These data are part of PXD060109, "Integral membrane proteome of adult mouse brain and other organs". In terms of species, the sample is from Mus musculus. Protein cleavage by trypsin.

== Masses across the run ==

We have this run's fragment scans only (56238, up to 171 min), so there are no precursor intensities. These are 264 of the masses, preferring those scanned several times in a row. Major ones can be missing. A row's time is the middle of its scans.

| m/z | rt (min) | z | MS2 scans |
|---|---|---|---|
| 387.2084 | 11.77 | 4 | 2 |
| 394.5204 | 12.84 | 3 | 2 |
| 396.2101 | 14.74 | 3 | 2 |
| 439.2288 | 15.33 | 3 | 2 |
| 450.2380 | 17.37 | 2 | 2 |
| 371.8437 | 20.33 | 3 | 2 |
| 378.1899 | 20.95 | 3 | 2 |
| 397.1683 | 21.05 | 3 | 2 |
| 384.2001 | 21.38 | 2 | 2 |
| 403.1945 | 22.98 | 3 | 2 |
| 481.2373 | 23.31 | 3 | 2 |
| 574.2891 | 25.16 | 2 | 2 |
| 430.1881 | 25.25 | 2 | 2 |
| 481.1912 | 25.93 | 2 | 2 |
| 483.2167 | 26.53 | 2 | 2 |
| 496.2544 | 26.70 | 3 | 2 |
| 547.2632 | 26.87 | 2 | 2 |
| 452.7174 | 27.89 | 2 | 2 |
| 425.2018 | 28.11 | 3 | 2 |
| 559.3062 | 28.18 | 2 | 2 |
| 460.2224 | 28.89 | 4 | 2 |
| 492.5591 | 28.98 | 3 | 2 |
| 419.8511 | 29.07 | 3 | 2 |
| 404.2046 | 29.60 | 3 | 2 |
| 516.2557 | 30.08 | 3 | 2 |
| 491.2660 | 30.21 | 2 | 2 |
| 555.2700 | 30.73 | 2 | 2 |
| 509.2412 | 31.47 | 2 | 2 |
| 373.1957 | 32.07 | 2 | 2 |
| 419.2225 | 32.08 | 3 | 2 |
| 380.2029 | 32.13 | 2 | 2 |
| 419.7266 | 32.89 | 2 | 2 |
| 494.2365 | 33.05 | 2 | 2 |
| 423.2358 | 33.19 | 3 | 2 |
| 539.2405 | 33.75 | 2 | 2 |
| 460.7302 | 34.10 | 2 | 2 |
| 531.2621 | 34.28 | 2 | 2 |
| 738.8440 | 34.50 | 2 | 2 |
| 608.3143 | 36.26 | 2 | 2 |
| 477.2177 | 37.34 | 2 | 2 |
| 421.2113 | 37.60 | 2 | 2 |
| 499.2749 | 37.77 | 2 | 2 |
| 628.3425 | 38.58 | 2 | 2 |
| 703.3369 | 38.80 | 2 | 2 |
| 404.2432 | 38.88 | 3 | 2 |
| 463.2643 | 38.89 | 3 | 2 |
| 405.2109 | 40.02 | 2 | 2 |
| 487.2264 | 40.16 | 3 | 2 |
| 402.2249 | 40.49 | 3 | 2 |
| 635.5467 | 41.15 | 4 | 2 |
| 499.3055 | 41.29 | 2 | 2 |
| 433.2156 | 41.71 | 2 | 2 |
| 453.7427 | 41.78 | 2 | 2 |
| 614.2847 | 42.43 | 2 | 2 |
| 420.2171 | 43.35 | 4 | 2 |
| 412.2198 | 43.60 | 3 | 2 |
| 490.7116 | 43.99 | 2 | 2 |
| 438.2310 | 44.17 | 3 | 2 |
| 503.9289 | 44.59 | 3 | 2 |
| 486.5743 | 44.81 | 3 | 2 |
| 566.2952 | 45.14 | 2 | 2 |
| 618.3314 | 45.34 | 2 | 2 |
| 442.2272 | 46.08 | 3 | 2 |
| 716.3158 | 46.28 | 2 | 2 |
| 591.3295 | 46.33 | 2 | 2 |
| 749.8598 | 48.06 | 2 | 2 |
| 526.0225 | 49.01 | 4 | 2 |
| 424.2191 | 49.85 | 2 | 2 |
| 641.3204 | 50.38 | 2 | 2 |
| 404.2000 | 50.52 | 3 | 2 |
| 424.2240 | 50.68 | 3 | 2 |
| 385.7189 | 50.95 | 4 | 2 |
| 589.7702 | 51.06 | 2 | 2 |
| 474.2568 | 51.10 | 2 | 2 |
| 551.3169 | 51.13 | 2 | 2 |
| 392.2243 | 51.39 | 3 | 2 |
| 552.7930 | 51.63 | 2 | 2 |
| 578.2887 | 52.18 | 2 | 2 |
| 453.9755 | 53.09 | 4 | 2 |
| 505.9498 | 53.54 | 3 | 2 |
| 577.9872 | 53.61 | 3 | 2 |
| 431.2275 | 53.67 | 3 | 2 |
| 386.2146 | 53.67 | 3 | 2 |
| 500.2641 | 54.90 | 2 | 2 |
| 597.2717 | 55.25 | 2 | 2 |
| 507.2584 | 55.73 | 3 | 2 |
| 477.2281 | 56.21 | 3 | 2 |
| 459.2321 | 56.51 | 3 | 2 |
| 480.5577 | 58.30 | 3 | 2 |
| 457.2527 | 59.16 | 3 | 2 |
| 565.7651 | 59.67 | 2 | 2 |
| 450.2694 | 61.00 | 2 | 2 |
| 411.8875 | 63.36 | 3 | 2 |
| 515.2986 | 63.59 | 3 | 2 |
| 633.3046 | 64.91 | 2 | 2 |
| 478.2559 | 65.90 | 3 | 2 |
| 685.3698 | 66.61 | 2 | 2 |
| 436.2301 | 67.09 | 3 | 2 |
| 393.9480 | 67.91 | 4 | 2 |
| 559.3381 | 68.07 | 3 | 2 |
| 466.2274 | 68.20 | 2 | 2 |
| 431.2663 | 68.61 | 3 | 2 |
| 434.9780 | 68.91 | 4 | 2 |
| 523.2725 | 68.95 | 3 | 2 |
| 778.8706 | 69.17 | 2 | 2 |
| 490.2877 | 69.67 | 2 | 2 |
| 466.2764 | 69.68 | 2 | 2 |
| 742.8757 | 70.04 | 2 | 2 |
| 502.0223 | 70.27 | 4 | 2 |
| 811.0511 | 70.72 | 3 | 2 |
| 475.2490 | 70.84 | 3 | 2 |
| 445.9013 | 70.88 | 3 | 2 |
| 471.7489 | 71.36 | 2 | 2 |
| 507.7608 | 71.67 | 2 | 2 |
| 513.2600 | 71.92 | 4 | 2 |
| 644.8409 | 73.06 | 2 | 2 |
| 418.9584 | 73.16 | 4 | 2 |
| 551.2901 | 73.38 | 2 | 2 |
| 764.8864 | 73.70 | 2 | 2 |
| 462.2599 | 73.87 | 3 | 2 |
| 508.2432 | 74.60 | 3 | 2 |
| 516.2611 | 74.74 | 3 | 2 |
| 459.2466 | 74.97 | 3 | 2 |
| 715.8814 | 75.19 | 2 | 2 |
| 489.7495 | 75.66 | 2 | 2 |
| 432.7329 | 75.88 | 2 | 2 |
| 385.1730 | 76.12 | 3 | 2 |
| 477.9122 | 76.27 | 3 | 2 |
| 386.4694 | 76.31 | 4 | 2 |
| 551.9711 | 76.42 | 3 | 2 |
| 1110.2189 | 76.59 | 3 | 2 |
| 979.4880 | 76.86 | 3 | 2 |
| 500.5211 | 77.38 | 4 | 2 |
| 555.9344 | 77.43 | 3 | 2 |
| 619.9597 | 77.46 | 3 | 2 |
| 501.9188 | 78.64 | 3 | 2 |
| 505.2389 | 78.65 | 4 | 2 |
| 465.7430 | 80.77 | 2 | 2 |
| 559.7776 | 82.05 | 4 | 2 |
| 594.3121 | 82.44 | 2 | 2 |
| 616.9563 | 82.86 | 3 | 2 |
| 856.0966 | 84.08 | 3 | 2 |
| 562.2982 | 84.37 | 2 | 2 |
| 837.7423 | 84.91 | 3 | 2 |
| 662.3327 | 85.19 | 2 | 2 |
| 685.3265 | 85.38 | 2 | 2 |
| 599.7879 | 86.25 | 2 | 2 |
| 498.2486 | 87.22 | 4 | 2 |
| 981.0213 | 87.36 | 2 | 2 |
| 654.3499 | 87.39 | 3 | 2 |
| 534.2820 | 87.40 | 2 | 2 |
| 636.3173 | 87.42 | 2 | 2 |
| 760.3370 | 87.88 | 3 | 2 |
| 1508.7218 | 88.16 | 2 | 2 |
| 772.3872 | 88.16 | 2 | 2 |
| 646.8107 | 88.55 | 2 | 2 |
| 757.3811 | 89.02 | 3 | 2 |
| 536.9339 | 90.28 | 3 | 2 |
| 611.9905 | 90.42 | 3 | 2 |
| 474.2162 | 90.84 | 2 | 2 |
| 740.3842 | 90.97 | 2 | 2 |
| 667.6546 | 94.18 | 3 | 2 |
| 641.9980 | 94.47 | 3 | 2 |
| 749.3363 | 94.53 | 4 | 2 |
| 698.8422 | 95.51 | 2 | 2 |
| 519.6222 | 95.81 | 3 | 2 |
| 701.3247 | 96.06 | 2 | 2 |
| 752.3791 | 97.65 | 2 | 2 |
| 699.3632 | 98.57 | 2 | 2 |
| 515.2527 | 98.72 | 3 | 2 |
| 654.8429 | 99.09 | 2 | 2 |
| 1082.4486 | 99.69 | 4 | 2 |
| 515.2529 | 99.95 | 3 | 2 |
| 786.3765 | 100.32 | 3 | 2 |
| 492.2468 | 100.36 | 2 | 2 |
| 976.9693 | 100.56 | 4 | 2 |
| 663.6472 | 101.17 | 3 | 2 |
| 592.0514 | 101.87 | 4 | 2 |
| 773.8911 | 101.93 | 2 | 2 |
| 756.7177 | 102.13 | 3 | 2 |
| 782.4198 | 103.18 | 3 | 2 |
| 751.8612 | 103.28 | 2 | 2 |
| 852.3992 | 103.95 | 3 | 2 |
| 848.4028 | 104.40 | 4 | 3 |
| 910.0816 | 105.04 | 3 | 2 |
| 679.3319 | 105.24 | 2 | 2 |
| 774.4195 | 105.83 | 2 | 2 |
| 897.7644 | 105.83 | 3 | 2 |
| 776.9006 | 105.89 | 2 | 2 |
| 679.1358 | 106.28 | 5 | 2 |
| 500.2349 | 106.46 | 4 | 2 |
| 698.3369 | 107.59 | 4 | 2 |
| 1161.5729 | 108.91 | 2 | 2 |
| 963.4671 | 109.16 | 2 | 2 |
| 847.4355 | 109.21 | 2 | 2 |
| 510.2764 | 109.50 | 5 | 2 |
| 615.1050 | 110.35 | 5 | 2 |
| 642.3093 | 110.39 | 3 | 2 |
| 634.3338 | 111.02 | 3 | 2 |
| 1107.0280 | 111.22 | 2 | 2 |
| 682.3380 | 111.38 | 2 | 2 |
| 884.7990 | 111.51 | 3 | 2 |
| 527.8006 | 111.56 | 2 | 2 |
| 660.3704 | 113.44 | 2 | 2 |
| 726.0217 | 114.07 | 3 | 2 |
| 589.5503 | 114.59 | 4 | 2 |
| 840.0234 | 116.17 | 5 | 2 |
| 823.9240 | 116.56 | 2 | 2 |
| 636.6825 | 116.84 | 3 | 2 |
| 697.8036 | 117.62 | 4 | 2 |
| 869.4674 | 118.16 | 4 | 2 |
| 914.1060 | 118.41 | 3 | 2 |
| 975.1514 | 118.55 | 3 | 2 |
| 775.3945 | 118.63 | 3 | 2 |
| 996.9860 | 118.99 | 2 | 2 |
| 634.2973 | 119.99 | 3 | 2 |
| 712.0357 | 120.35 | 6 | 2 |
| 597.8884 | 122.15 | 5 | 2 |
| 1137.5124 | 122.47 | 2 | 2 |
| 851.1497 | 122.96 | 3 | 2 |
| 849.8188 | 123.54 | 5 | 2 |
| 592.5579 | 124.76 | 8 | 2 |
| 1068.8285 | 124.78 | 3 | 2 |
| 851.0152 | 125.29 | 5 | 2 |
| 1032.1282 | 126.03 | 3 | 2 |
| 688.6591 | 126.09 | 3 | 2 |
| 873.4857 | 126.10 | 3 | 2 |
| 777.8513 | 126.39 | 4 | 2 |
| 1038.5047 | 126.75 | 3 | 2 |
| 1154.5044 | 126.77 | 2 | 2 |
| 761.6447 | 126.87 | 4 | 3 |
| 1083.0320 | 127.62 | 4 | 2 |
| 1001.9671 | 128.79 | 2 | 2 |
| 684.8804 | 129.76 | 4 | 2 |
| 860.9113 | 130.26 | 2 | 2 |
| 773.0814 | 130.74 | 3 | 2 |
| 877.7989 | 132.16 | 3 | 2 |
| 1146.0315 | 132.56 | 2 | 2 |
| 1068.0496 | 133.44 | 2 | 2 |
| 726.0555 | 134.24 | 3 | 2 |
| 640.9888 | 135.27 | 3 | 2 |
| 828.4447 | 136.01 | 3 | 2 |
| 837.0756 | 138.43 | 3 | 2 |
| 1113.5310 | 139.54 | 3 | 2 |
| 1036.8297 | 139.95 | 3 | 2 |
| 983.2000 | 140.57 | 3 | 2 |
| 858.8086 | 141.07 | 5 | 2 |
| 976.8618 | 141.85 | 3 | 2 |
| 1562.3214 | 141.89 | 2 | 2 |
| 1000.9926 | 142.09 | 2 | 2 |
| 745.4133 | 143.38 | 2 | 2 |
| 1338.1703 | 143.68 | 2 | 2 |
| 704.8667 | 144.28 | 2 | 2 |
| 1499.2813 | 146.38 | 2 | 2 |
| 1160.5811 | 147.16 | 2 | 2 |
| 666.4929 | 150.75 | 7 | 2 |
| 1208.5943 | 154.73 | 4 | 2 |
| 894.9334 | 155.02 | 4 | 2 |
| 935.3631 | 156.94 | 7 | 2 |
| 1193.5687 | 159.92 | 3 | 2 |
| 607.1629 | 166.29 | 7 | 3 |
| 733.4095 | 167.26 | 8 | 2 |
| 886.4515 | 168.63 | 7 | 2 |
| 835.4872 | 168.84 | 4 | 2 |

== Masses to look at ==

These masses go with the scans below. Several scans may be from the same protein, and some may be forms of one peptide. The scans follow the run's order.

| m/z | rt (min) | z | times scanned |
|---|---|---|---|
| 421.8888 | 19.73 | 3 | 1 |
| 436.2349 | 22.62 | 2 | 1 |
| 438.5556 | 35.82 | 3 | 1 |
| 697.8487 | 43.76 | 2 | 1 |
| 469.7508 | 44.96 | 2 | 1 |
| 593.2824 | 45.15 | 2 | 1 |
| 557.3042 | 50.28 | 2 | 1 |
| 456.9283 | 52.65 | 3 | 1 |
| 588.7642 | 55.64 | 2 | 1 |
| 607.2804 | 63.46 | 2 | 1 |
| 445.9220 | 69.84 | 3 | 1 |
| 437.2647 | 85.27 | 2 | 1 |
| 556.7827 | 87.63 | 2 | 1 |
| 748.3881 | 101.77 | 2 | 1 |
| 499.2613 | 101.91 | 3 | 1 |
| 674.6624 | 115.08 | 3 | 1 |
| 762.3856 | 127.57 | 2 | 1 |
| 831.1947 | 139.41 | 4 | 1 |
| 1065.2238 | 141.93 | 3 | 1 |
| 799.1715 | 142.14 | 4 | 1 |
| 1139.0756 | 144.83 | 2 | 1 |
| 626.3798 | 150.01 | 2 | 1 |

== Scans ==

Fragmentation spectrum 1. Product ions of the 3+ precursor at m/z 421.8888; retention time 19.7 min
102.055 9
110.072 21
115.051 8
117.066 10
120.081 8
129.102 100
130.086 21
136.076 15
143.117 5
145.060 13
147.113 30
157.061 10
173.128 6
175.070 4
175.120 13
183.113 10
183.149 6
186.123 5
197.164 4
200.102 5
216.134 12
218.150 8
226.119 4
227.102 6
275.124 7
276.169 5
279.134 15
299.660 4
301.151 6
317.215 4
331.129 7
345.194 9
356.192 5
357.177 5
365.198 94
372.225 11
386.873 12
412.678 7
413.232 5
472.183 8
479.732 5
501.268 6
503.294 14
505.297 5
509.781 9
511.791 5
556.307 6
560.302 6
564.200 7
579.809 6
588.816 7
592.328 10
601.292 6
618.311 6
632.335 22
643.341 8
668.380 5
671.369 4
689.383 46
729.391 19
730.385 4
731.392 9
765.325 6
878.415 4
Rank 1: SGTNSKPSSTGLK
Probability: 99%
Source protein: Ras-related protein Rab-13 (Rab13, Q9DD03)
Annotated peaks:
- y1-H2O, 129.10
- y7, 689.38
- y1, 147.11
- y1-NH3, 130.09
- b6-H2O++, 279.13
- b2, 145.06
- y6, 592.33
- a2, 117.07
- y7++, 345.19
- y10++, 509.78
- y12++, 588.82
- y12-H2O++, 579.81
- y10-NH3++, 501.27
- y11++, 560.30
- y5, 505.30
- y3, 317.22
- y7-H2O, 671.37

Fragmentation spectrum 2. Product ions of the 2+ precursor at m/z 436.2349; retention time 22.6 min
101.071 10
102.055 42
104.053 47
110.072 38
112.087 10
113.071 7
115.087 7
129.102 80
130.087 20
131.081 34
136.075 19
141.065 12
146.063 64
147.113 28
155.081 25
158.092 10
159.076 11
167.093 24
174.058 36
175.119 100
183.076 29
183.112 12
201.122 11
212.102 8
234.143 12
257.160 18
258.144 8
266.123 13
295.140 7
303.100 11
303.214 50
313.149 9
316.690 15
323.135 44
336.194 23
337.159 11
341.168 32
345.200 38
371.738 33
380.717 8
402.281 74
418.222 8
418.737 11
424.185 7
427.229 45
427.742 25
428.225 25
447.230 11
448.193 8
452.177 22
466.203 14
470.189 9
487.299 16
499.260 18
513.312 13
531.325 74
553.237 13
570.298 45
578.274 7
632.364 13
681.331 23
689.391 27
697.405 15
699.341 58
Rank 1: [Gln->pyro-Glu]-QAGTEVKR
Probability: 99%
Source protein: UBX domain-containing protein 4 (Ubxn4, Q8VCH8)
Annotated peaks:
- y1, 175.12
- y3, 402.28
- y4, 531.33
- y2, 303.21
- p-H2O++, 427.23
- b4-H2O, 323.14
- imm(E), 102.06
- y6++, 345.20
- internal GT-CO, 131.08
- b2, 183.08
- y6, 689.39
- a2, 155.08
- y6-H2O++, 336.19
- b5-H2O, 452.18
- y4-H2O++, 257.16
- y5++, 316.69
- y4-H2O, 513.31
- y5, 632.36
- internal GT-H2O, 141.07
- internal GT, 159.08
- imm(Q), 101.07
- y1-NH3, 158.09
- imm(R-NH3), 112.09
- b5, 470.19
- y7++, 380.72
- a3, 212.10

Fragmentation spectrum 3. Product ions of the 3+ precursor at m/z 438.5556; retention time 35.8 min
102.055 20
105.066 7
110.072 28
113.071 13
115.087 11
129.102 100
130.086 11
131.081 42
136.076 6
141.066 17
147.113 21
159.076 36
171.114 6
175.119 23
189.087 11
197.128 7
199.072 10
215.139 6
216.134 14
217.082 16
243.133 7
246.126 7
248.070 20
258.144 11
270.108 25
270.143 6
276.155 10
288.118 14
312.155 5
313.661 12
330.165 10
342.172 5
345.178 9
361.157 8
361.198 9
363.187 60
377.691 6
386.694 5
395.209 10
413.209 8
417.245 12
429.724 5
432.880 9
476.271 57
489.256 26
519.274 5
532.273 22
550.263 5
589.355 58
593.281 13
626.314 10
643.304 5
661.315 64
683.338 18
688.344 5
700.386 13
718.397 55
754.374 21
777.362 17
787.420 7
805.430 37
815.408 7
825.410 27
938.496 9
Rank 1: KSC[Carbamidomethyl]LAAGHQWR
Probability: 99%
Source protein: Fat storage-inducing transmembrane protein 1 (Fitm1, Q91V79)
Annotated peaks:
- imm(H), 110.07
- b8, 825.41
- y1, 175.12
- y6, 754.37
- y5, 683.34
- b2, 216.13
- y10++, 593.28
- y4++, 313.66
- y4, 626.31
- y2, 361.20
- y8, 938.50
- p-NH3+++, 432.88
- b8++, 413.21
- internal SC[Carbamidomethyl]L, 361.16
- y6++, 377.69
- y5++, 342.17
- b7, 688.34
Probable second peptide in the scan: ASEIISEK (2+), giving y1 147.11, b2 159.08, y2 276.16, b3 288.12, y3 363.19, y4 476.27, y5 589.36, y6 718.40, y7 805.43

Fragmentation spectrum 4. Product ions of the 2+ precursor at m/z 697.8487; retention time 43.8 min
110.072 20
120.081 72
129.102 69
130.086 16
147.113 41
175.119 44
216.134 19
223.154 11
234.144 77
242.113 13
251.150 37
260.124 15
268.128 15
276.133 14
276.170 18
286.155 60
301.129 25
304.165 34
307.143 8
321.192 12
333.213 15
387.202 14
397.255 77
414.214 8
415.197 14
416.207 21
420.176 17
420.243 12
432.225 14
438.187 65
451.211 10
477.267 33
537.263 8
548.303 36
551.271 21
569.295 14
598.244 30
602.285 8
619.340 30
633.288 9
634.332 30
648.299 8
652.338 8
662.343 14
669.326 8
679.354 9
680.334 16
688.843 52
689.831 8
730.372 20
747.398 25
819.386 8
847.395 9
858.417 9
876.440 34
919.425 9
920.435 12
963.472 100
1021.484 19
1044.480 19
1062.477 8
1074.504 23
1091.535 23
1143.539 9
Rank 1: [Formyl]-KFQSEQAAGSVSK
Probability: 85%
Source protein: Mitochondrial fission 1 protein (Fis1, Q9CQ92)
Annotated peaks:
- y10, 963.47
- y2, 234.14
- imm(F), 120.08
- a1, 129.10
- b2-H2O, 286.16
- p-H2O++, 688.84
- y1, 147.11
- y6, 548.30
- y9, 876.44
- b2, 304.17
- y5, 477.27
- y7, 619.34
- y8, 747.40
- y11-NH3, 1074.50
- y11, 1091.54
- y8-NH3, 730.37
- b10-H2O, 1044.48
- y2-H2O, 216.13
- a2, 276.17
- y1-NH3, 130.09
- y3, 333.21
- b3-NH3, 415.20
- b3, 432.23
- internal FQ, 276.13
- y4, 420.24
- b11-H2O, 1143.54
- b7, 847.40
- b5, 648.30
- b3-H2O, 414.21
- b10, 1062.48
- y11-H2O++, 537.26

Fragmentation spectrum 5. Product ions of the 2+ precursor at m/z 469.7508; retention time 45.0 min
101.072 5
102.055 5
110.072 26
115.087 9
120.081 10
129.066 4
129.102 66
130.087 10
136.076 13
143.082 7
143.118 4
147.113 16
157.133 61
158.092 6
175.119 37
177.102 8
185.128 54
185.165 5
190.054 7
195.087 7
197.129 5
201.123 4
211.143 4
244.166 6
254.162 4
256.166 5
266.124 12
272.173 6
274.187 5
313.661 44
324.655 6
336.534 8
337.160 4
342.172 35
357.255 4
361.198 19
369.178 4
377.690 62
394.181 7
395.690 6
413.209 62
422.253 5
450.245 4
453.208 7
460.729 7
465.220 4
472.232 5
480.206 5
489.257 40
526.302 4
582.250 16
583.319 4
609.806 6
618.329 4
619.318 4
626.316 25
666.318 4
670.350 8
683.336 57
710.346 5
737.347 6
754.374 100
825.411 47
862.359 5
Compared with scan 3, the neutral mass is about 375.16 Da lighter. Recurring here: scan 3's y1, y2, y4, y4++, y5, y5++, y6 and y6++. Shifted by that mass: scan 3's b8 to 450.25 (b5 here).
Rank 1: LAAGHQWR
Probability: 99%
Source protein: Fat storage-inducing transmembrane protein 1 (Fitm1, Q91V79)
Annotated peaks:
- y6, 754.37
- y6++, 377.69
- y7++, 413.21
- a2, 157.13
- y5, 683.34
- b2, 185.13
- y7, 825.41
- y4++, 313.66
- y3, 489.26
- y1, 175.12
- y5++, 342.17
- imm(H), 110.07
- y4, 626.32
- y2, 361.20
- internal HQ, 266.12
- internal AA-CO, 115.09
- internal AGHQ, 394.18
- internal GH, 195.09
- internal AA, 143.08
- y1-NH3, 158.09
- y6-NH3, 737.35
- y3-NH3, 472.23
- imm(Q), 101.07
- b3, 256.17
- a5, 422.25
- y6-NH3++, 369.18
- internal AG, 129.07
- internal AAGH, 337.16
- b5, 450.25

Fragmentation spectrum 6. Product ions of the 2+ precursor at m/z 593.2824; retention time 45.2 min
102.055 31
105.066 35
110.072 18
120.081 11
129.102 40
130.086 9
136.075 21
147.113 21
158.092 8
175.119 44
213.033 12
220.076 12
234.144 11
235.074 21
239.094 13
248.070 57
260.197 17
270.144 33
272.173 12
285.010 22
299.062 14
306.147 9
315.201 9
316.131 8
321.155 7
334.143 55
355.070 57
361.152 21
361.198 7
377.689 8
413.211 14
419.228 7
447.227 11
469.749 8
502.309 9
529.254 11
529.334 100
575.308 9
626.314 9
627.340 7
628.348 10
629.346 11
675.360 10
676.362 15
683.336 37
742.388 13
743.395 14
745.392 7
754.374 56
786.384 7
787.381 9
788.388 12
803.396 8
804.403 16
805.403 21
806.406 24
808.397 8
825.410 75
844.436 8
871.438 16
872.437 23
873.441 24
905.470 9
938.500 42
Compared with scan 3, this peptide measures about 128.09 Da lighter. Shared peaks include that scan's y1, y2, y4, y5, y6, y6++ and y8.
Rank 1: SC[Carbamidomethyl]LAAGHQWR
Probability: 99%
Source protein: Fat storage-inducing transmembrane protein 1 (Fitm1, Q91V79)
Annotated peaks:
- y7, 825.41
- b2, 248.07
- y6, 754.37
- y1, 175.12
- y8, 938.50
- y5, 683.34
- b3, 361.15
- imm(H), 110.07
- y7++, 413.21
- a2, 220.08
- y4, 626.31
- y8++, 469.75
- y6++, 377.69
- y1-NH3, 158.09
- y2, 361.20

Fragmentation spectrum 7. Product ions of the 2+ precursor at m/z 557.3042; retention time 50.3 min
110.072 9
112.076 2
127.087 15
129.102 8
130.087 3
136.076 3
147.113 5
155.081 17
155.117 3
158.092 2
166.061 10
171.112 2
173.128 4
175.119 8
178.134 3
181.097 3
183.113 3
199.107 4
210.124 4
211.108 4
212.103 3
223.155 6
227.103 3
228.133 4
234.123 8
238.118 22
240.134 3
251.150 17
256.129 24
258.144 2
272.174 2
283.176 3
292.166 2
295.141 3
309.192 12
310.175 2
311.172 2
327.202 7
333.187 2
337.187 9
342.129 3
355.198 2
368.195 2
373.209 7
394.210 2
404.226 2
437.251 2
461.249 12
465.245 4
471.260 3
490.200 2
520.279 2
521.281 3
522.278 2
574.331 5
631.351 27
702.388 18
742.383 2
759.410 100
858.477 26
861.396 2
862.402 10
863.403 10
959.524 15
Rank 1: GPTVGAGLGAGTR
Probability: 99%
Source protein: Fat storage-inducing transmembrane protein 1 (Fitm1, Q91V79)
Annotated peaks:
- y9, 759.41
- y7, 631.35
- y10, 858.48
- b3, 256.13
- b3-H2O, 238.12
- y8, 702.39
- b2, 155.08
- y11, 959.52
- a2, 127.09
- y5, 461.25
- b4-H2O, 337.19
- y1, 175.12
- a4, 327.20
- y6, 574.33
- internal PT, 199.11
- b6-H2O, 465.25
- a3, 228.13
- internal PT-H2O, 181.10
- internal TVG-H2O, 240.13
- y11-H2O++, 471.26
- b4, 355.20
- b5-H2O, 394.21
- y9-NH3, 742.38
- y3, 333.19
- internal TVG, 258.14
- internal GL, 171.11
- y1-NH3, 158.09
- y4, 404.23
- y12-NH3++, 520.28

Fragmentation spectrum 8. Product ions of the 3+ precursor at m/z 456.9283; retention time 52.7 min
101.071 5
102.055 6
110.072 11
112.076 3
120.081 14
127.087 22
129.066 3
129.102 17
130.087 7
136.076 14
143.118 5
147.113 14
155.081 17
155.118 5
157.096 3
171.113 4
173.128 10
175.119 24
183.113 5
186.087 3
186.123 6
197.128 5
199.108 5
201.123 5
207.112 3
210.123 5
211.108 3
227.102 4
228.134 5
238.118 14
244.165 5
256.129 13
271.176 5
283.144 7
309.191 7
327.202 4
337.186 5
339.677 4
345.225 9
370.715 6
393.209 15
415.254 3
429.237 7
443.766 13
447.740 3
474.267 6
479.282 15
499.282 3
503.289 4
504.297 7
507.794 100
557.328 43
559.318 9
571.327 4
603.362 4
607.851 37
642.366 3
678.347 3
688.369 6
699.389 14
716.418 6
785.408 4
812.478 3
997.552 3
Relative to scan 7, this peptide measures about 255.17 Da heavier. The peaks in common include scan 7's b2, b3 and y1. Shifted by that mass: scan 7's y5 to 716.42 (y7 here).
Rank 1: GPTVGAGLGAGTRVR
Probability: 99%
Source protein: Fat storage-inducing transmembrane protein 1 (Fitm1, Q91V79)
Annotated peaks:
- y11++, 507.79
- y12++, 557.33
- y13++, 607.85
- y1, 175.12
- a2, 127.09
- internal VG-CO, 129.10
- b2, 155.08
- y10++, 479.28
- b3-H2O, 238.12
- y7-NH3, 699.39
- b3, 256.13
- y9++, 443.77
- internal TV-CO, 173.13
- y7, 716.42
- internal GA-CO, 101.07
- internal TV-H2O, 183.11
- internal GL-CO, 143.12
- a3, 228.13
- internal TV, 201.12
- b4-H2O, 337.19
- internal PT, 199.11
- y5-NH3, 571.33
- internal GL, 171.11
- y8++, 415.25
- internal GA, 129.07
- y6-NH3, 642.37
- y11-NH3++, 499.28
- internal GAG, 186.09
- internal VG, 157.10
- y11-NH3, 997.55
- y8-NH3, 812.48

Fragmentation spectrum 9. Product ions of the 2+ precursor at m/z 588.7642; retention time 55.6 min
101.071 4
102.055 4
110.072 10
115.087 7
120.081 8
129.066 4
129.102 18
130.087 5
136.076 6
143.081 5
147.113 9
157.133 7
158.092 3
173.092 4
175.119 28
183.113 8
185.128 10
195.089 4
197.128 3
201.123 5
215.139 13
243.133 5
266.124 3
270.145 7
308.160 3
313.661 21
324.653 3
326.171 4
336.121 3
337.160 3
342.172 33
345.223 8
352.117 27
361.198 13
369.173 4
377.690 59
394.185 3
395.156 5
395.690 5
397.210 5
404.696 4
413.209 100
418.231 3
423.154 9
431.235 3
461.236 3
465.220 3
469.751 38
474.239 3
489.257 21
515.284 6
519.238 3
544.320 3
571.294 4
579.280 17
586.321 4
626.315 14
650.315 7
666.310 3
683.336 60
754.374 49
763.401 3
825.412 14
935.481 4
Relative to scan 6, the neutral mass is about 9.04 Da lighter. The peaks in common include that scan's y2, y4, y5, y6, y6++, y7, y7++ and y8++. Shifted by that mass: scan 6's b3 to 352.12.
Rank 1: SC[Trioxidation]LAAGHQWR
Probability: 90%
Source protein: Fat storage-inducing transmembrane protein 1 (Fitm1, Q91V79)
Annotated peaks:
- y7++, 413.21
- y5, 683.34
- y6++, 377.69
- y6, 754.37
- y8++, 469.75
- y5++, 342.17
- y1, 175.12
- b3, 352.12
- y3, 489.26
- y7, 825.41
- y4, 626.32
- y2, 361.20
- internal LA, 185.13
- imm(H), 110.07
- b4, 423.15
- internal LA-CO, 157.13
- internal AA-CO, 115.09
- a4, 395.16
- internal AA, 143.08
- internal GH, 195.09
- y6-NH3++, 369.17
- imm(Q), 101.07
- y7-NH3++, 404.70
- internal AG, 129.07
- internal HQ, 266.12
- internal C[Trioxidation]LA, 336.12
- y1-NH3, 158.09
- internal AAGH, 337.16
- y5-NH3, 666.31
- y8-NH3++, 461.24
- internal AGHQ, 394.19

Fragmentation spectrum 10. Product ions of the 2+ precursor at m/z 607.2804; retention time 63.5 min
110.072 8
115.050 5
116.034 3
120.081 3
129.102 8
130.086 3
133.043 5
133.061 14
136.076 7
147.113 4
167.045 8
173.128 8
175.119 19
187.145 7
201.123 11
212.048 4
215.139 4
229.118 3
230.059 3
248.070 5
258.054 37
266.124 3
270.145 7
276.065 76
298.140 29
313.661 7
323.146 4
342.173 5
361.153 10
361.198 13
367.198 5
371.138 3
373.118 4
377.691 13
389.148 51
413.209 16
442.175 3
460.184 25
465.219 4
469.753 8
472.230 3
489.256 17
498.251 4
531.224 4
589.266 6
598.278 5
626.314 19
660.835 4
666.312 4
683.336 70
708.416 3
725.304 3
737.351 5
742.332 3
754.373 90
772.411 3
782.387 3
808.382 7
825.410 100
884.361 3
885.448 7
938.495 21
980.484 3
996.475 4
Compared with scan 6, this peptide measures about 28.00 Da heavier. The peaks in common include scan 6's y4, y5, y6, y6++, y7, y7++, y8 and y8++. Moved by the same mass: scan 6's b2 to 276.07, b3 to 389.15.
Rank 1: [Formyl]-SC[Carbamidomethyl]LAAGHQWR
Probability: 90%
Source protein: Fat storage-inducing transmembrane protein 1 (Fitm1, Q91V79)
Annotated peaks:
- y7, 825.41
- y6, 754.37
- b2, 276.07
- y5, 683.34
- b3, 389.15
- b2-H2O, 258.05
- b4, 460.18
- y8, 938.50
- y1, 175.12
- y4, 626.31
- y3, 489.26
- y7++, 413.21
- y2, 361.20
- y6++, 377.69
- a3, 361.15
- y8++, 469.75
- imm(H), 110.07
- y7-NH3, 808.38
- y6-NH3, 737.35
- a2, 248.07
- y5++, 342.17
- p-H2O++, 598.28
- imm(C(cam)), 133.04
- internal GHQ, 323.15
- y5-NH3, 666.31
- b5, 531.22
- y3-NH3, 472.23
- b4-H2O, 442.18
- internal HQ, 266.12
- b3-H2O, 371.14
- b1, 116.03
- b7, 725.30

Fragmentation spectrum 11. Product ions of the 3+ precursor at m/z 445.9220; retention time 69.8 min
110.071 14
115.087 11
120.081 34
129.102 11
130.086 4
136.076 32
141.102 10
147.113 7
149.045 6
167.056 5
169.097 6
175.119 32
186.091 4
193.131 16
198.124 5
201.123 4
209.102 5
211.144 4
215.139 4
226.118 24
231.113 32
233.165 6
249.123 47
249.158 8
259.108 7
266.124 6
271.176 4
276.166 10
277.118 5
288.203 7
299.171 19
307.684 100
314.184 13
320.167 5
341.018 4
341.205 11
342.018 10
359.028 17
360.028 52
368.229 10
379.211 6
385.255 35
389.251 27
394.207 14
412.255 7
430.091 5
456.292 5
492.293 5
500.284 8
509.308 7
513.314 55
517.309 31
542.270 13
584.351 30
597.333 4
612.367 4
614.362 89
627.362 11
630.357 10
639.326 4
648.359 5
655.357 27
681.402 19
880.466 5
Rank 1: YLAHGLPAGAPLR
Probability: 99%
Source protein: Fat storage-inducing transmembrane protein 1 (Fitm1, Q91V79)
Annotated peaks:
- y5, 513.31
- y3, 385.26
- y1, 175.12
- imm(Y), 136.08
- y6, 584.35
- b6, 655.36
- internal PAG, 226.12
- y7, 681.40
- y3++, 193.13
- imm(H), 110.07
- internal PAGAP, 394.21
- b5, 542.27
- y7++, 341.21
- a6, 627.36
- y3-NH3, 368.23
- a2, 249.16
- y2, 288.20
- internal AHG, 266.12
- internal LAHG, 379.21
- y4, 456.29
- b9, 880.47
- y2-NH3, 271.18

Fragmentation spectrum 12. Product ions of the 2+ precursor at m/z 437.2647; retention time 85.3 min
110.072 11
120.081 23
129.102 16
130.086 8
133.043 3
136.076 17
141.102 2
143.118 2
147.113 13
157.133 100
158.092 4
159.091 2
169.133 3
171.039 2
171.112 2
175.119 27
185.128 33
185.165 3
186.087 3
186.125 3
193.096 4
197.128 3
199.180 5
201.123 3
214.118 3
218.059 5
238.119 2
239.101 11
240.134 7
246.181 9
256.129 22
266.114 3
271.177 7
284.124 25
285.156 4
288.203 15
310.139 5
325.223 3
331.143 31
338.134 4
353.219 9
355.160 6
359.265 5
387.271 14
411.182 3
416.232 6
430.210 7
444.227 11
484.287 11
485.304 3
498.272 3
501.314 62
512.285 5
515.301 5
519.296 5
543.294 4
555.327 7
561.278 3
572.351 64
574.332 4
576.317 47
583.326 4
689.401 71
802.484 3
Rank 1: ALLGC[Carbamidomethyl]LVK
Probability: 99%
Source protein: Fat storage-inducing transmembrane protein 1 (Fitm1, Q91V79)
Annotated peaks:
- a2, 157.13
- y6, 689.40
- y5, 576.32
- b2, 185.13
- internal LGC[Carbamidomethyl], 331.14
- y1-H2O, 129.10
- y1, 147.11
- internal LLGC[Carbamidomethyl], 444.23
- y2, 246.18
- y1-NH3, 130.09
- internal GC[Carbamidomethyl]LV, 430.21
- y4, 519.30
- y3, 359.27
- y7, 802.48
- imm(C(cam)), 133.04

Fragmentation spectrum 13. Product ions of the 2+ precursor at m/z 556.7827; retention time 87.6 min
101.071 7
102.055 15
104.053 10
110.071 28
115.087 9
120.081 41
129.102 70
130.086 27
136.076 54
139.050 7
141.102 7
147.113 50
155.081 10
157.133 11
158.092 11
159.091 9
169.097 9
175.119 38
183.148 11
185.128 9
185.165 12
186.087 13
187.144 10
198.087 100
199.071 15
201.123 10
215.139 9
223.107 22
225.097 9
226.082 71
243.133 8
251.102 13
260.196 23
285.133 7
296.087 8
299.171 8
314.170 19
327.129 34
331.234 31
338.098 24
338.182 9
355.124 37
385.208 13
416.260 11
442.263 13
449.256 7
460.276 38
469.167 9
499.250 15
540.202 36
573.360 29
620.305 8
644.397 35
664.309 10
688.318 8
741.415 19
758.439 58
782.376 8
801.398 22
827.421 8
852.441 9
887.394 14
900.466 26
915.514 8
Rank 1: AEHDSILAEK
Probability: 35%
Source protein: Threonine--tRNA ligase 1, cytoplasmic (Tars1, Q9D0R2), if the peptide is right
Annotated peaks:
- y1-H2O, 129.10
- y1, 147.11
- y4, 460.28
- b5, 540.20
- y5, 573.36
- imm(H), 110.07
- y1-NH3, 130.09
- imm(E), 102.06
- y4-H2O, 442.26

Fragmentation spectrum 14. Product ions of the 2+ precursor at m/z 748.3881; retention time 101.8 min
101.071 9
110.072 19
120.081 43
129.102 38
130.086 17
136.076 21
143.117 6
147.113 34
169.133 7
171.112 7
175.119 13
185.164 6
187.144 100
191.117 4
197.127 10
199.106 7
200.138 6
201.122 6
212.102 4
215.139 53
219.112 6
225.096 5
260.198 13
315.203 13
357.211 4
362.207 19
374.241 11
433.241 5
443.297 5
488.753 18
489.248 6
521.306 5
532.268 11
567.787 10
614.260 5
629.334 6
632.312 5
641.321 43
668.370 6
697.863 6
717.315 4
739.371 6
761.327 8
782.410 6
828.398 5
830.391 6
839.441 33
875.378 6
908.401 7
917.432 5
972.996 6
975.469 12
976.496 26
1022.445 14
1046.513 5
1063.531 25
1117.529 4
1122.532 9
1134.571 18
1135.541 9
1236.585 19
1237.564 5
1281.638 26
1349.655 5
Rank 1: TIFASHGNFFNIK
Probability: 99%
Source protein: Fat storage-inducing transmembrane protein 1 (Fitm1, Q91V79)
Annotated peaks:
- a2, 187.14
- b2, 215.14
- imm(F), 120.08
- y11++, 641.32
- y1-H2O, 129.10
- y1, 147.11
- y7, 839.44
- y11, 1281.64
- y8, 976.50
- y9, 1063.53
- b3, 362.21
- b11, 1236.59
- imm(H), 110.07
- y10, 1134.57
- y8++, 488.75
- y1-NH3, 130.09
- y2, 260.20
- b9, 975.47
- y3, 374.24
- y9++, 532.27
- y10++, 567.79
- b2-H2O, 197.13
- b10, 1122.53
- y5, 668.37
- y6, 782.41
- internal FA, 219.11
- p-H2O++, 739.37
- y12++, 697.86
- y4, 521.31
- b12, 1349.66
- internal SH, 225.10
- y9-NH3, 1046.51
- b8, 828.40
- y11-H2O++, 632.31
- b4, 433.24
- y3-NH3, 357.21
- y10-NH3, 1117.53
- internal FA-CO, 191.12

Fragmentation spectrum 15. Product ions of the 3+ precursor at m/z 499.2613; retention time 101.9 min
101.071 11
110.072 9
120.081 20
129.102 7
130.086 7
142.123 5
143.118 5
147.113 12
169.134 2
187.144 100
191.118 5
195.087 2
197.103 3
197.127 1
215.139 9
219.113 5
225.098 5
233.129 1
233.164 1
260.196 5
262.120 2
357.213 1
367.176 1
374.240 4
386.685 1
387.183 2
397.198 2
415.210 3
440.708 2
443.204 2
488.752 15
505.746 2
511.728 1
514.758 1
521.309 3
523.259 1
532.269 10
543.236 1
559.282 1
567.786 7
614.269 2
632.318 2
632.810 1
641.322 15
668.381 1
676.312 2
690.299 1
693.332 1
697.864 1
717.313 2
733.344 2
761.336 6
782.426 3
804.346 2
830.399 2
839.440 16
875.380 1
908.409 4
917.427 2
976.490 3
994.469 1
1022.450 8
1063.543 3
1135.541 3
The same neutral mass as scan 14, in a different charge state and at about the same time. The peaks in common include scan 14's y7, y8, y8++, y9, y9++, y10++, y11++ and y12++.
Rank 1: TIFASHGNFFNIK
Probability: 99%
Source protein: Fat storage-inducing transmembrane protein 1 (Fitm1, Q91V79)
Annotated peaks:
- a2, 187.14
- imm(F), 120.08
- y7, 839.44
- y8++, 488.75
- y11++, 641.32
- y1, 147.11
- y9++, 532.27
- b2, 215.14
- imm(H), 110.07
- y1-H2O, 129.10
- y10++, 567.79
- y1-NH3, 130.09
- internal SH, 225.10
- internal FA-CO, 191.12
- internal FA, 219.11
- y2, 260.20
- y3, 374.24
- y8, 976.49
- y4, 521.31
- y9, 1063.54
- y6, 782.43
- internal SH-CO, 197.10
- y11-H2O++, 632.32
- internal FASH, 443.20
- internal HG, 195.09
- internal NF, 262.12
- y11-NH3++, 632.81
- y3-NH3, 357.21
- y12++, 697.86
- b2-H2O, 197.13
- y5, 668.38
- y10-NH3++, 559.28
- y9-H2O++, 523.26

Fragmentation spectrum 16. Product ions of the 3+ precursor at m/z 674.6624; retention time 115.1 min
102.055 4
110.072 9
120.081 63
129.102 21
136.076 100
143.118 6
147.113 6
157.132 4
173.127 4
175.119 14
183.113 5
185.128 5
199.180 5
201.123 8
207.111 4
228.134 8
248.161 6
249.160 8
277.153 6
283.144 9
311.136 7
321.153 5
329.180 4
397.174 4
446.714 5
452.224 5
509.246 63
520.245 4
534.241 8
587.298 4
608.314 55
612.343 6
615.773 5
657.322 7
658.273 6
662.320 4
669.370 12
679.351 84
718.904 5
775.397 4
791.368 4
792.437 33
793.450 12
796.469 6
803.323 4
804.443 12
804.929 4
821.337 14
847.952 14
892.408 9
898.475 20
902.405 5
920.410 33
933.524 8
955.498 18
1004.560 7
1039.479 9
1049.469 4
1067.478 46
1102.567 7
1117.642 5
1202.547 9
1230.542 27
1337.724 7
Rank 1: EEQRDYVFYLAVGNYR
Probability: 99%
Source protein: Mitochondrial fission 1 protein (Fis1, Q9CQ92)
Annotated peaks:
- imm(Y), 136.08
- y6, 679.35
- y4, 509.25
- imm(F), 120.08
- y5, 608.31
- b8, 1067.48
- y7, 792.44
- b7, 920.41
- b9, 1230.54
- y8, 955.50
- b6, 821.34
- y1, 175.12
- a9, 1202.55
- internal FY-CO, 283.14
- a8, 1039.48
- internal AVG, 228.13
- b8++, 534.24
- internal YL-CO, 249.16
- y9, 1102.57
- internal FY, 311.14
- internal YL, 277.15
- b5, 658.27
- y3, 452.22
- internal LA, 185.13
- y2-NH3, 321.15
- b7-H2O, 902.41
- b9++, 615.77
- internal LA-CO, 157.13
- b8-H2O, 1049.47
- a1, 102.06
- y6-NH3, 662.32

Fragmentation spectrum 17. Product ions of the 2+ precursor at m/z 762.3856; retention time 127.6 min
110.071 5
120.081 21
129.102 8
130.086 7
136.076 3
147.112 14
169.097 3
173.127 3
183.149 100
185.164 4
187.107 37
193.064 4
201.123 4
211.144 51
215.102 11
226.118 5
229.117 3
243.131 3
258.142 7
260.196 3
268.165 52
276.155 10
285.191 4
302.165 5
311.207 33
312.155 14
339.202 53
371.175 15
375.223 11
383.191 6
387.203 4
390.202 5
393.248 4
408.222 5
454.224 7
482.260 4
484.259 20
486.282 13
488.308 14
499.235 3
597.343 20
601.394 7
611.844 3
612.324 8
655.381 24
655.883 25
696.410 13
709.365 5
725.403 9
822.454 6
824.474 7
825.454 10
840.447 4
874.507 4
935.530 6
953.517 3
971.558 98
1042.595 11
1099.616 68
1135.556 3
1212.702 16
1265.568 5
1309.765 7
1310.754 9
Rank 1: none found

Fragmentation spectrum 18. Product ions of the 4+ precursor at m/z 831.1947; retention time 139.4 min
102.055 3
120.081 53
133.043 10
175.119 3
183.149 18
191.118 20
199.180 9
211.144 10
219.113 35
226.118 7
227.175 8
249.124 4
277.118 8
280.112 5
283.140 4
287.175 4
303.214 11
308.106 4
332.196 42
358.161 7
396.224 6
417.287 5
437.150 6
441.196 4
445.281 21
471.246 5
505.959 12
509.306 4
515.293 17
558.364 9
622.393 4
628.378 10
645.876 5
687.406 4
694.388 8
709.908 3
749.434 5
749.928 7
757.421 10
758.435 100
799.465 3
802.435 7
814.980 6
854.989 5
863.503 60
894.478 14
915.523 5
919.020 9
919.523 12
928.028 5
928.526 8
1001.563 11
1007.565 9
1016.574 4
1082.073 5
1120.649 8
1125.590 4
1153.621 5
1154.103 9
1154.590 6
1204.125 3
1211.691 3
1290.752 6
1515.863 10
Rank 1: AFLLIEDLTGSC[Carbamidomethyl]FEPLPQGLLLHELPDRK
Probability: 99%
Source protein: Fat storage-inducing transmembrane protein 1 (Fitm1, Q91V79)
Annotated peaks:
- y13++, 758.44
- y15++, 863.50
- imm(F), 120.08
- b3, 332.20
- b2, 219.11
- b4, 445.28
- a2, 191.12
- internal PL-CO, 183.15
- y4, 515.29
- y7, 894.48
- y13+++, 505.96
- y16-H2O++ 13C, 919.52
- y17++, 1001.56
- y2, 303.21
- y5, 628.38
- y6, 757.42
- imm(C(cam)), 133.04
- y13, 1515.86
- internal PL, 211.14
- y16-H2O++, 919.02
- b5, 558.36
- y8, 1007.57
- internal LL-CO, 199.18
- y16++ 13C, 928.53
- internal LL, 227.18
- internal FE, 277.12
- y9, 1120.65
- internal PQ, 226.12
- internal IED, 358.16
- y13-NH3++, 749.93
- b7, 802.44
- y14++, 814.98
- y11, 1290.75
- internal C[Carbamidomethyl]FE, 437.15
- internal LPQG, 396.22
- a4, 417.29
- y13-H2O++, 749.43
- y11++, 645.88
- y16++, 928.03
- internal LIED, 471.25
- y15-NH3++, 854.99
- b8, 915.52
- internal C[Carbamidomethyl]F-CO, 280.11
- internal PQG, 283.14
- b6, 687.41
- internal PQGLL, 509.31
- internal PQGLLL, 622.39
- internal FE-CO, 249.12
- b9, 1016.57
- internal C[Carbamidomethyl]F, 308.11
- imm(E), 102.06
- y21++, 1204.13
- y12++, 709.91

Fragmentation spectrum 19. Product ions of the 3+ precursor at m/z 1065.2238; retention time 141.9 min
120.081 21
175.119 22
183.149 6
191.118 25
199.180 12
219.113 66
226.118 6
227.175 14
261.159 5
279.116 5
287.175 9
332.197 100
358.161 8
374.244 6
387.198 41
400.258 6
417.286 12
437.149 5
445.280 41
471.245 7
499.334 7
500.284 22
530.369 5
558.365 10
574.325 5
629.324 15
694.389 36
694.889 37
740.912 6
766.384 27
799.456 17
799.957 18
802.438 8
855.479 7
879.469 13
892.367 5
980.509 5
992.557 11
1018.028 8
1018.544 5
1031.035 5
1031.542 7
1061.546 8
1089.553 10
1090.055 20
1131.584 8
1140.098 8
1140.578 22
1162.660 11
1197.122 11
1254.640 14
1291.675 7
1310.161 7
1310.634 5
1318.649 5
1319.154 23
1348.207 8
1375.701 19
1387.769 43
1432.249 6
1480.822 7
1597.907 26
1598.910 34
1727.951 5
Against scan 18, the neutral mass is about 128.10 Da lighter. The peaks in common include scan 18's b2, b3, b4, b5 and b7. Shifted by that mass: scan 18's y2 to 175.12 (y1 here), y4 to 387.20 (y3 here), y5 to 500.28 (y4 here), y6 to 629.32 (y5 here), y7 to 766.38 (y6 here).
Rank 1: AFLLIEDLTGSC[Carbamidomethyl]FEPLPQGLLLHELPDR
Probability: 99%
Source protein: Fat storage-inducing transmembrane protein 1 (Fitm1, Q91V79)
Annotated peaks:
- b3, 332.20
- b2, 219.11
- y12, 1387.77
- b4, 445.28
- y3, 387.20
- y12++ 13C, 694.89
- y12++, 694.39
- y14 13C, 1598.91
- y6, 766.38
- y14, 1597.91
- a2, 191.12
- y1, 175.12
- y4, 500.28
- imm(F), 120.08
- y19++ 13C, 1090.06
- y14++ 13C, 799.96
- y14++, 799.46
- y5, 629.32
- internal LL, 227.18
- y7, 879.47
- a4, 417.29
- internal LL-CO, 199.18
- y10, 1162.66
- y8, 992.56
- b5, 558.37
- y19++, 1089.55
- b7, 802.44
- internal IED, 358.16
- internal LIED, 471.25
- internal FLL, 374.24
- internal PQ, 226.12
- a5, 530.37
- internal C[Carbamidomethyl]FE, 437.15
- y23++, 1318.65
- internal FL, 261.16

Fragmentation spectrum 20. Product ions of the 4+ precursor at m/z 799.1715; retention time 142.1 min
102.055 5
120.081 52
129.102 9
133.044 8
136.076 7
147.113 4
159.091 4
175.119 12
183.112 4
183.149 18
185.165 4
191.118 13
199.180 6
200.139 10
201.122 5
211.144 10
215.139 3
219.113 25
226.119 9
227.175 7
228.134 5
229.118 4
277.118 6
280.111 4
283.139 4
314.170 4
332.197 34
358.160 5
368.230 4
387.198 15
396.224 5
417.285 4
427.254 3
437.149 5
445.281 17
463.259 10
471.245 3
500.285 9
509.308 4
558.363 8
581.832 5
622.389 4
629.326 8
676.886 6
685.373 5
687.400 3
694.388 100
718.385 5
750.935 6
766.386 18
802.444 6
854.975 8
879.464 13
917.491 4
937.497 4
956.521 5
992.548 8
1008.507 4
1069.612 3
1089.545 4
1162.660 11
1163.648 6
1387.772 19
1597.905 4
Same neutral mass as scan 19, in a different charge state and at about the same time. Recurring here: scan 19's y6, y7, y8, y10, y12, y12++, y14 and y19++.
Rank 1: AFLLIEDLTGSC[Carbamidomethyl]FEPLPQGLLLHELPDR
Probability: 99%
Source protein: Fat storage-inducing transmembrane protein 1 (Fitm1, Q91V79)
Annotated peaks:
- y12++, 694.39
- imm(F), 120.08
- b3, 332.20
- b2, 219.11
- y12, 1387.77
- internal PL-CO, 183.15
- y6, 766.39
- b4, 445.28
- y3, 387.20
- a2, 191.12
- y7, 879.46
- y1, 175.12
- y10, 1162.66
- internal PL, 211.14
- y12+++, 463.26
- y4, 500.29
- internal PQ, 226.12
- y8, 992.55
- y15-H2O++, 854.98
- y5, 629.33
- imm(C(cam)), 133.04
- b5, 558.36
- internal LL, 227.18
- b7, 802.44
- internal LL-CO, 199.18
- internal FE, 277.12
- y13++, 750.94
- imm(E), 102.06
- y10++, 581.83
- y12-H2O++, 685.37
- internal LPQG, 396.22
- internal IED, 358.16
- internal DL-CO, 201.12
- internal C[Carbamidomethyl]FE, 437.15
- internal PQG, 283.14
- a4, 417.29
- y19++, 1089.55
- internal DL, 229.12
- y17-H2O++, 1008.51
- y16++, 937.50
- y14, 1597.91
- internal PQGLL, 509.31
- internal PQGLLL, 622.39
- internal LIED, 471.25
- b6, 687.40
- internal LT, 215.14

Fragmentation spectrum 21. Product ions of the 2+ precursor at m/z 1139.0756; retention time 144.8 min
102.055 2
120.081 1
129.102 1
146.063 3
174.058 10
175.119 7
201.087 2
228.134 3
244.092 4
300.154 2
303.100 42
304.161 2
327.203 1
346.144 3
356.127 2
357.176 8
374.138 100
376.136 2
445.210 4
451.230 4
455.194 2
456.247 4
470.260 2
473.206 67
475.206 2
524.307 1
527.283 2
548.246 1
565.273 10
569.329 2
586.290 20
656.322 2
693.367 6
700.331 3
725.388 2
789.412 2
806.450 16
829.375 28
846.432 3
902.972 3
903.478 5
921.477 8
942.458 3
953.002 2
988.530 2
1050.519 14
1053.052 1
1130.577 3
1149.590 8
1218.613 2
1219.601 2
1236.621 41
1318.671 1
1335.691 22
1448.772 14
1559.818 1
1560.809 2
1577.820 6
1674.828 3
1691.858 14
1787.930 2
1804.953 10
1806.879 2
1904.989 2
Rank 1: [Acetyl]-MEAVLNELVSVEDLKNFER
Probability: 99%
Source protein: Mitochondrial fission 1 protein (Fis1, Q9CQ92)
Annotated peaks:
- b3, 374.14
- b4, 473.21
- b2, 303.10
- y10, 1236.62
- b7, 829.38
- y11, 1335.69
- b5, 586.29
- y6, 806.45
- y8, 1050.52
- y12, 1448.77
- y14, 1691.86
- b1, 174.06
- y4, 565.27
- y15, 1804.95
- internal LNE, 357.18
- y9, 1149.59
- y7, 921.48
- y1, 175.12
- y13, 1577.82
- y5, 693.37
- y15++ 13C, 903.48
- y3, 451.23
- internal VLNE, 456.25
- a4, 445.21
- internal NE, 244.09
- y15++, 902.97
- b8, 942.46
- a3, 346.14
- b6, 700.33
- internal LN, 228.13
- y14++, 846.43
- y14-NH3, 1674.83
- a1, 146.06
- y2, 304.16
- internal EA, 201.09
- internal EAV, 300.15
- internal LNEL, 470.26
- y13++, 789.41
- y15-NH3, 1787.93
- y10-NH3, 1219.60
- imm(E), 102.06
- b4-H2O, 455.19
- y13-H2O 13C, 1560.81
- y10-H2O, 1218.61
- b3-H2O, 356.13
- y4-NH3, 548.25
- y13-H2O, 1559.82
- internal VLN, 327.20
- imm(F), 120.08
- y11-NH3, 1318.67

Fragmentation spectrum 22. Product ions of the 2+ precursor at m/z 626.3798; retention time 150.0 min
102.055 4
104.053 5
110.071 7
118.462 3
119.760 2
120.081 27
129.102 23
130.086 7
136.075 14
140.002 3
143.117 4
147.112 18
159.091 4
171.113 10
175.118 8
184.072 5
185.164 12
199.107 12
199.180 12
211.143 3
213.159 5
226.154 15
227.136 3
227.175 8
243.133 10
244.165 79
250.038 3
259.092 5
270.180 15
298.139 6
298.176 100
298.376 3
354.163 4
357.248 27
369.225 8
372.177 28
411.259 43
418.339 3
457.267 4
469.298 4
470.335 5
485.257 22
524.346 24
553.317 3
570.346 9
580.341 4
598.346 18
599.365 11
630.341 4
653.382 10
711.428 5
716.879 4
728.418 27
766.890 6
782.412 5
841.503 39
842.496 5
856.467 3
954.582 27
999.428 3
Rank 1: [Formyl]-GIVLLEELLPK
Probability: 90%
Source protein: Mitochondrial fission 1 protein (Fis1, Q9CQ92)
Annotated peaks:
- b3, 298.18
- y2, 244.17
- b4, 411.26
- y7, 841.50
- internal LEE, 372.18
- y6, 728.42
- y8, 954.58
- y3, 357.25
- b5, 524.35
- y1-H2O, 129.10
- internal LLEE, 485.26
- y1, 147.11
- a3, 270.18
- y2-H2O, 226.15
- internal LL-CO, 199.18
- internal IV-CO, 185.16
- b2, 199.11
- b6, 653.38
- internal LE, 243.13
- a2, 171.11
- internal LL, 227.18
- y1-NH3, 130.09
- internal EE, 259.09
- y4, 470.34
- internal IV, 213.16
- imm(E), 102.06
- internal LEE-H2O, 354.16
- y2-NH3, 227.14
- internal LP, 211.14

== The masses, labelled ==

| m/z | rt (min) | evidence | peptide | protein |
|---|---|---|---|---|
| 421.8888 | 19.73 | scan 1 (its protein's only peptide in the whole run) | SGTNSKPSSTGLK | Rab13 (rests on one peptide) |
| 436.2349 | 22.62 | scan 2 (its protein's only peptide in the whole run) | [Gln->pyro-Glu]-QAGTEVKR | Ubxn4 (rests on one peptide) |
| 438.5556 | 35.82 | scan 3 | KSC[Carbamidomethyl]LAAGHQWR | Fitm1 |
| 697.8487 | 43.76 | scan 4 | [Formyl]-KFQSEQAAGSVSK | Fis1 |
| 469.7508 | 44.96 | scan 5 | LAAGHQWR | Fitm1 |
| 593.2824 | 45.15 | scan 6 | SC[Carbamidomethyl]LAAGHQWR | Fitm1 |
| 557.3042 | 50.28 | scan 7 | GPTVGAGLGAGTR | Fitm1 |
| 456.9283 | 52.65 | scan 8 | GPTVGAGLGAGTRVR | Fitm1 |
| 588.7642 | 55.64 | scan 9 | SC[Trioxidation]LAAGHQWR | Fitm1 |
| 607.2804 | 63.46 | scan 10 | [Formyl]-SC[Carbamidomethyl]LAAGHQWR | Fitm1 |
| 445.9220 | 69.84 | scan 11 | YLAHGLPAGAPLR | Fitm1 |
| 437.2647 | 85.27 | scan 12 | ALLGC[Carbamidomethyl]LVK | Fitm1 |
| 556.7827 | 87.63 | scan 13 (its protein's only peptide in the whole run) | AEHDSILAEK (only a guess) | Tars1, if the peptide is right (rests on one peptide) |
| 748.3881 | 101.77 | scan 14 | TIFASHGNFFNIK | Fitm1 |
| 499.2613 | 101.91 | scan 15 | TIFASHGNFFNIK | Fitm1 |
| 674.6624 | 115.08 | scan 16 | EEQRDYVFYLAVGNYR | Fis1 |
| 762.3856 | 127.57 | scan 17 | no label | - |
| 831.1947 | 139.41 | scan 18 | AFLLIEDLTGSC[Carbamidomethyl]FEPLPQGLLLHELPDRK | Fitm1 |
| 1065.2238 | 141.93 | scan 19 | AFLLIEDLTGSC[Carbamidomethyl]FEPLPQGLLLHELPDR | Fitm1 |
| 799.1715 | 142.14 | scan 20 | AFLLIEDLTGSC[Carbamidomethyl]FEPLPQGLLLHELPDR | Fitm1 |
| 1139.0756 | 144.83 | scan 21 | [Acetyl]-MEAVLNELVSVEDLKNFER | Fis1 |
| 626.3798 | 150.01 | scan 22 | [Formyl]-GIVLLEELLPK | Fis1 |

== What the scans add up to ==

- Scans 3, 5, 6, 7, 8, 9, 10, 11, 12, 14, 15, 18, 19 and 20: 10 peptides of Fat storage-inducing transmembrane protein 1 (Fitm1, Q91V79). These scans cover residues 4-26, 78-90, 141-179 and 207-219 of its 292 residues.
- Scans 4, 16, 21 and 22: 4 peptides of Mitochondrial fission 1 protein (Fis1, Q9CQ92). These scans cover residues 1-32, 54-64 and 68-83 of its 152 residues.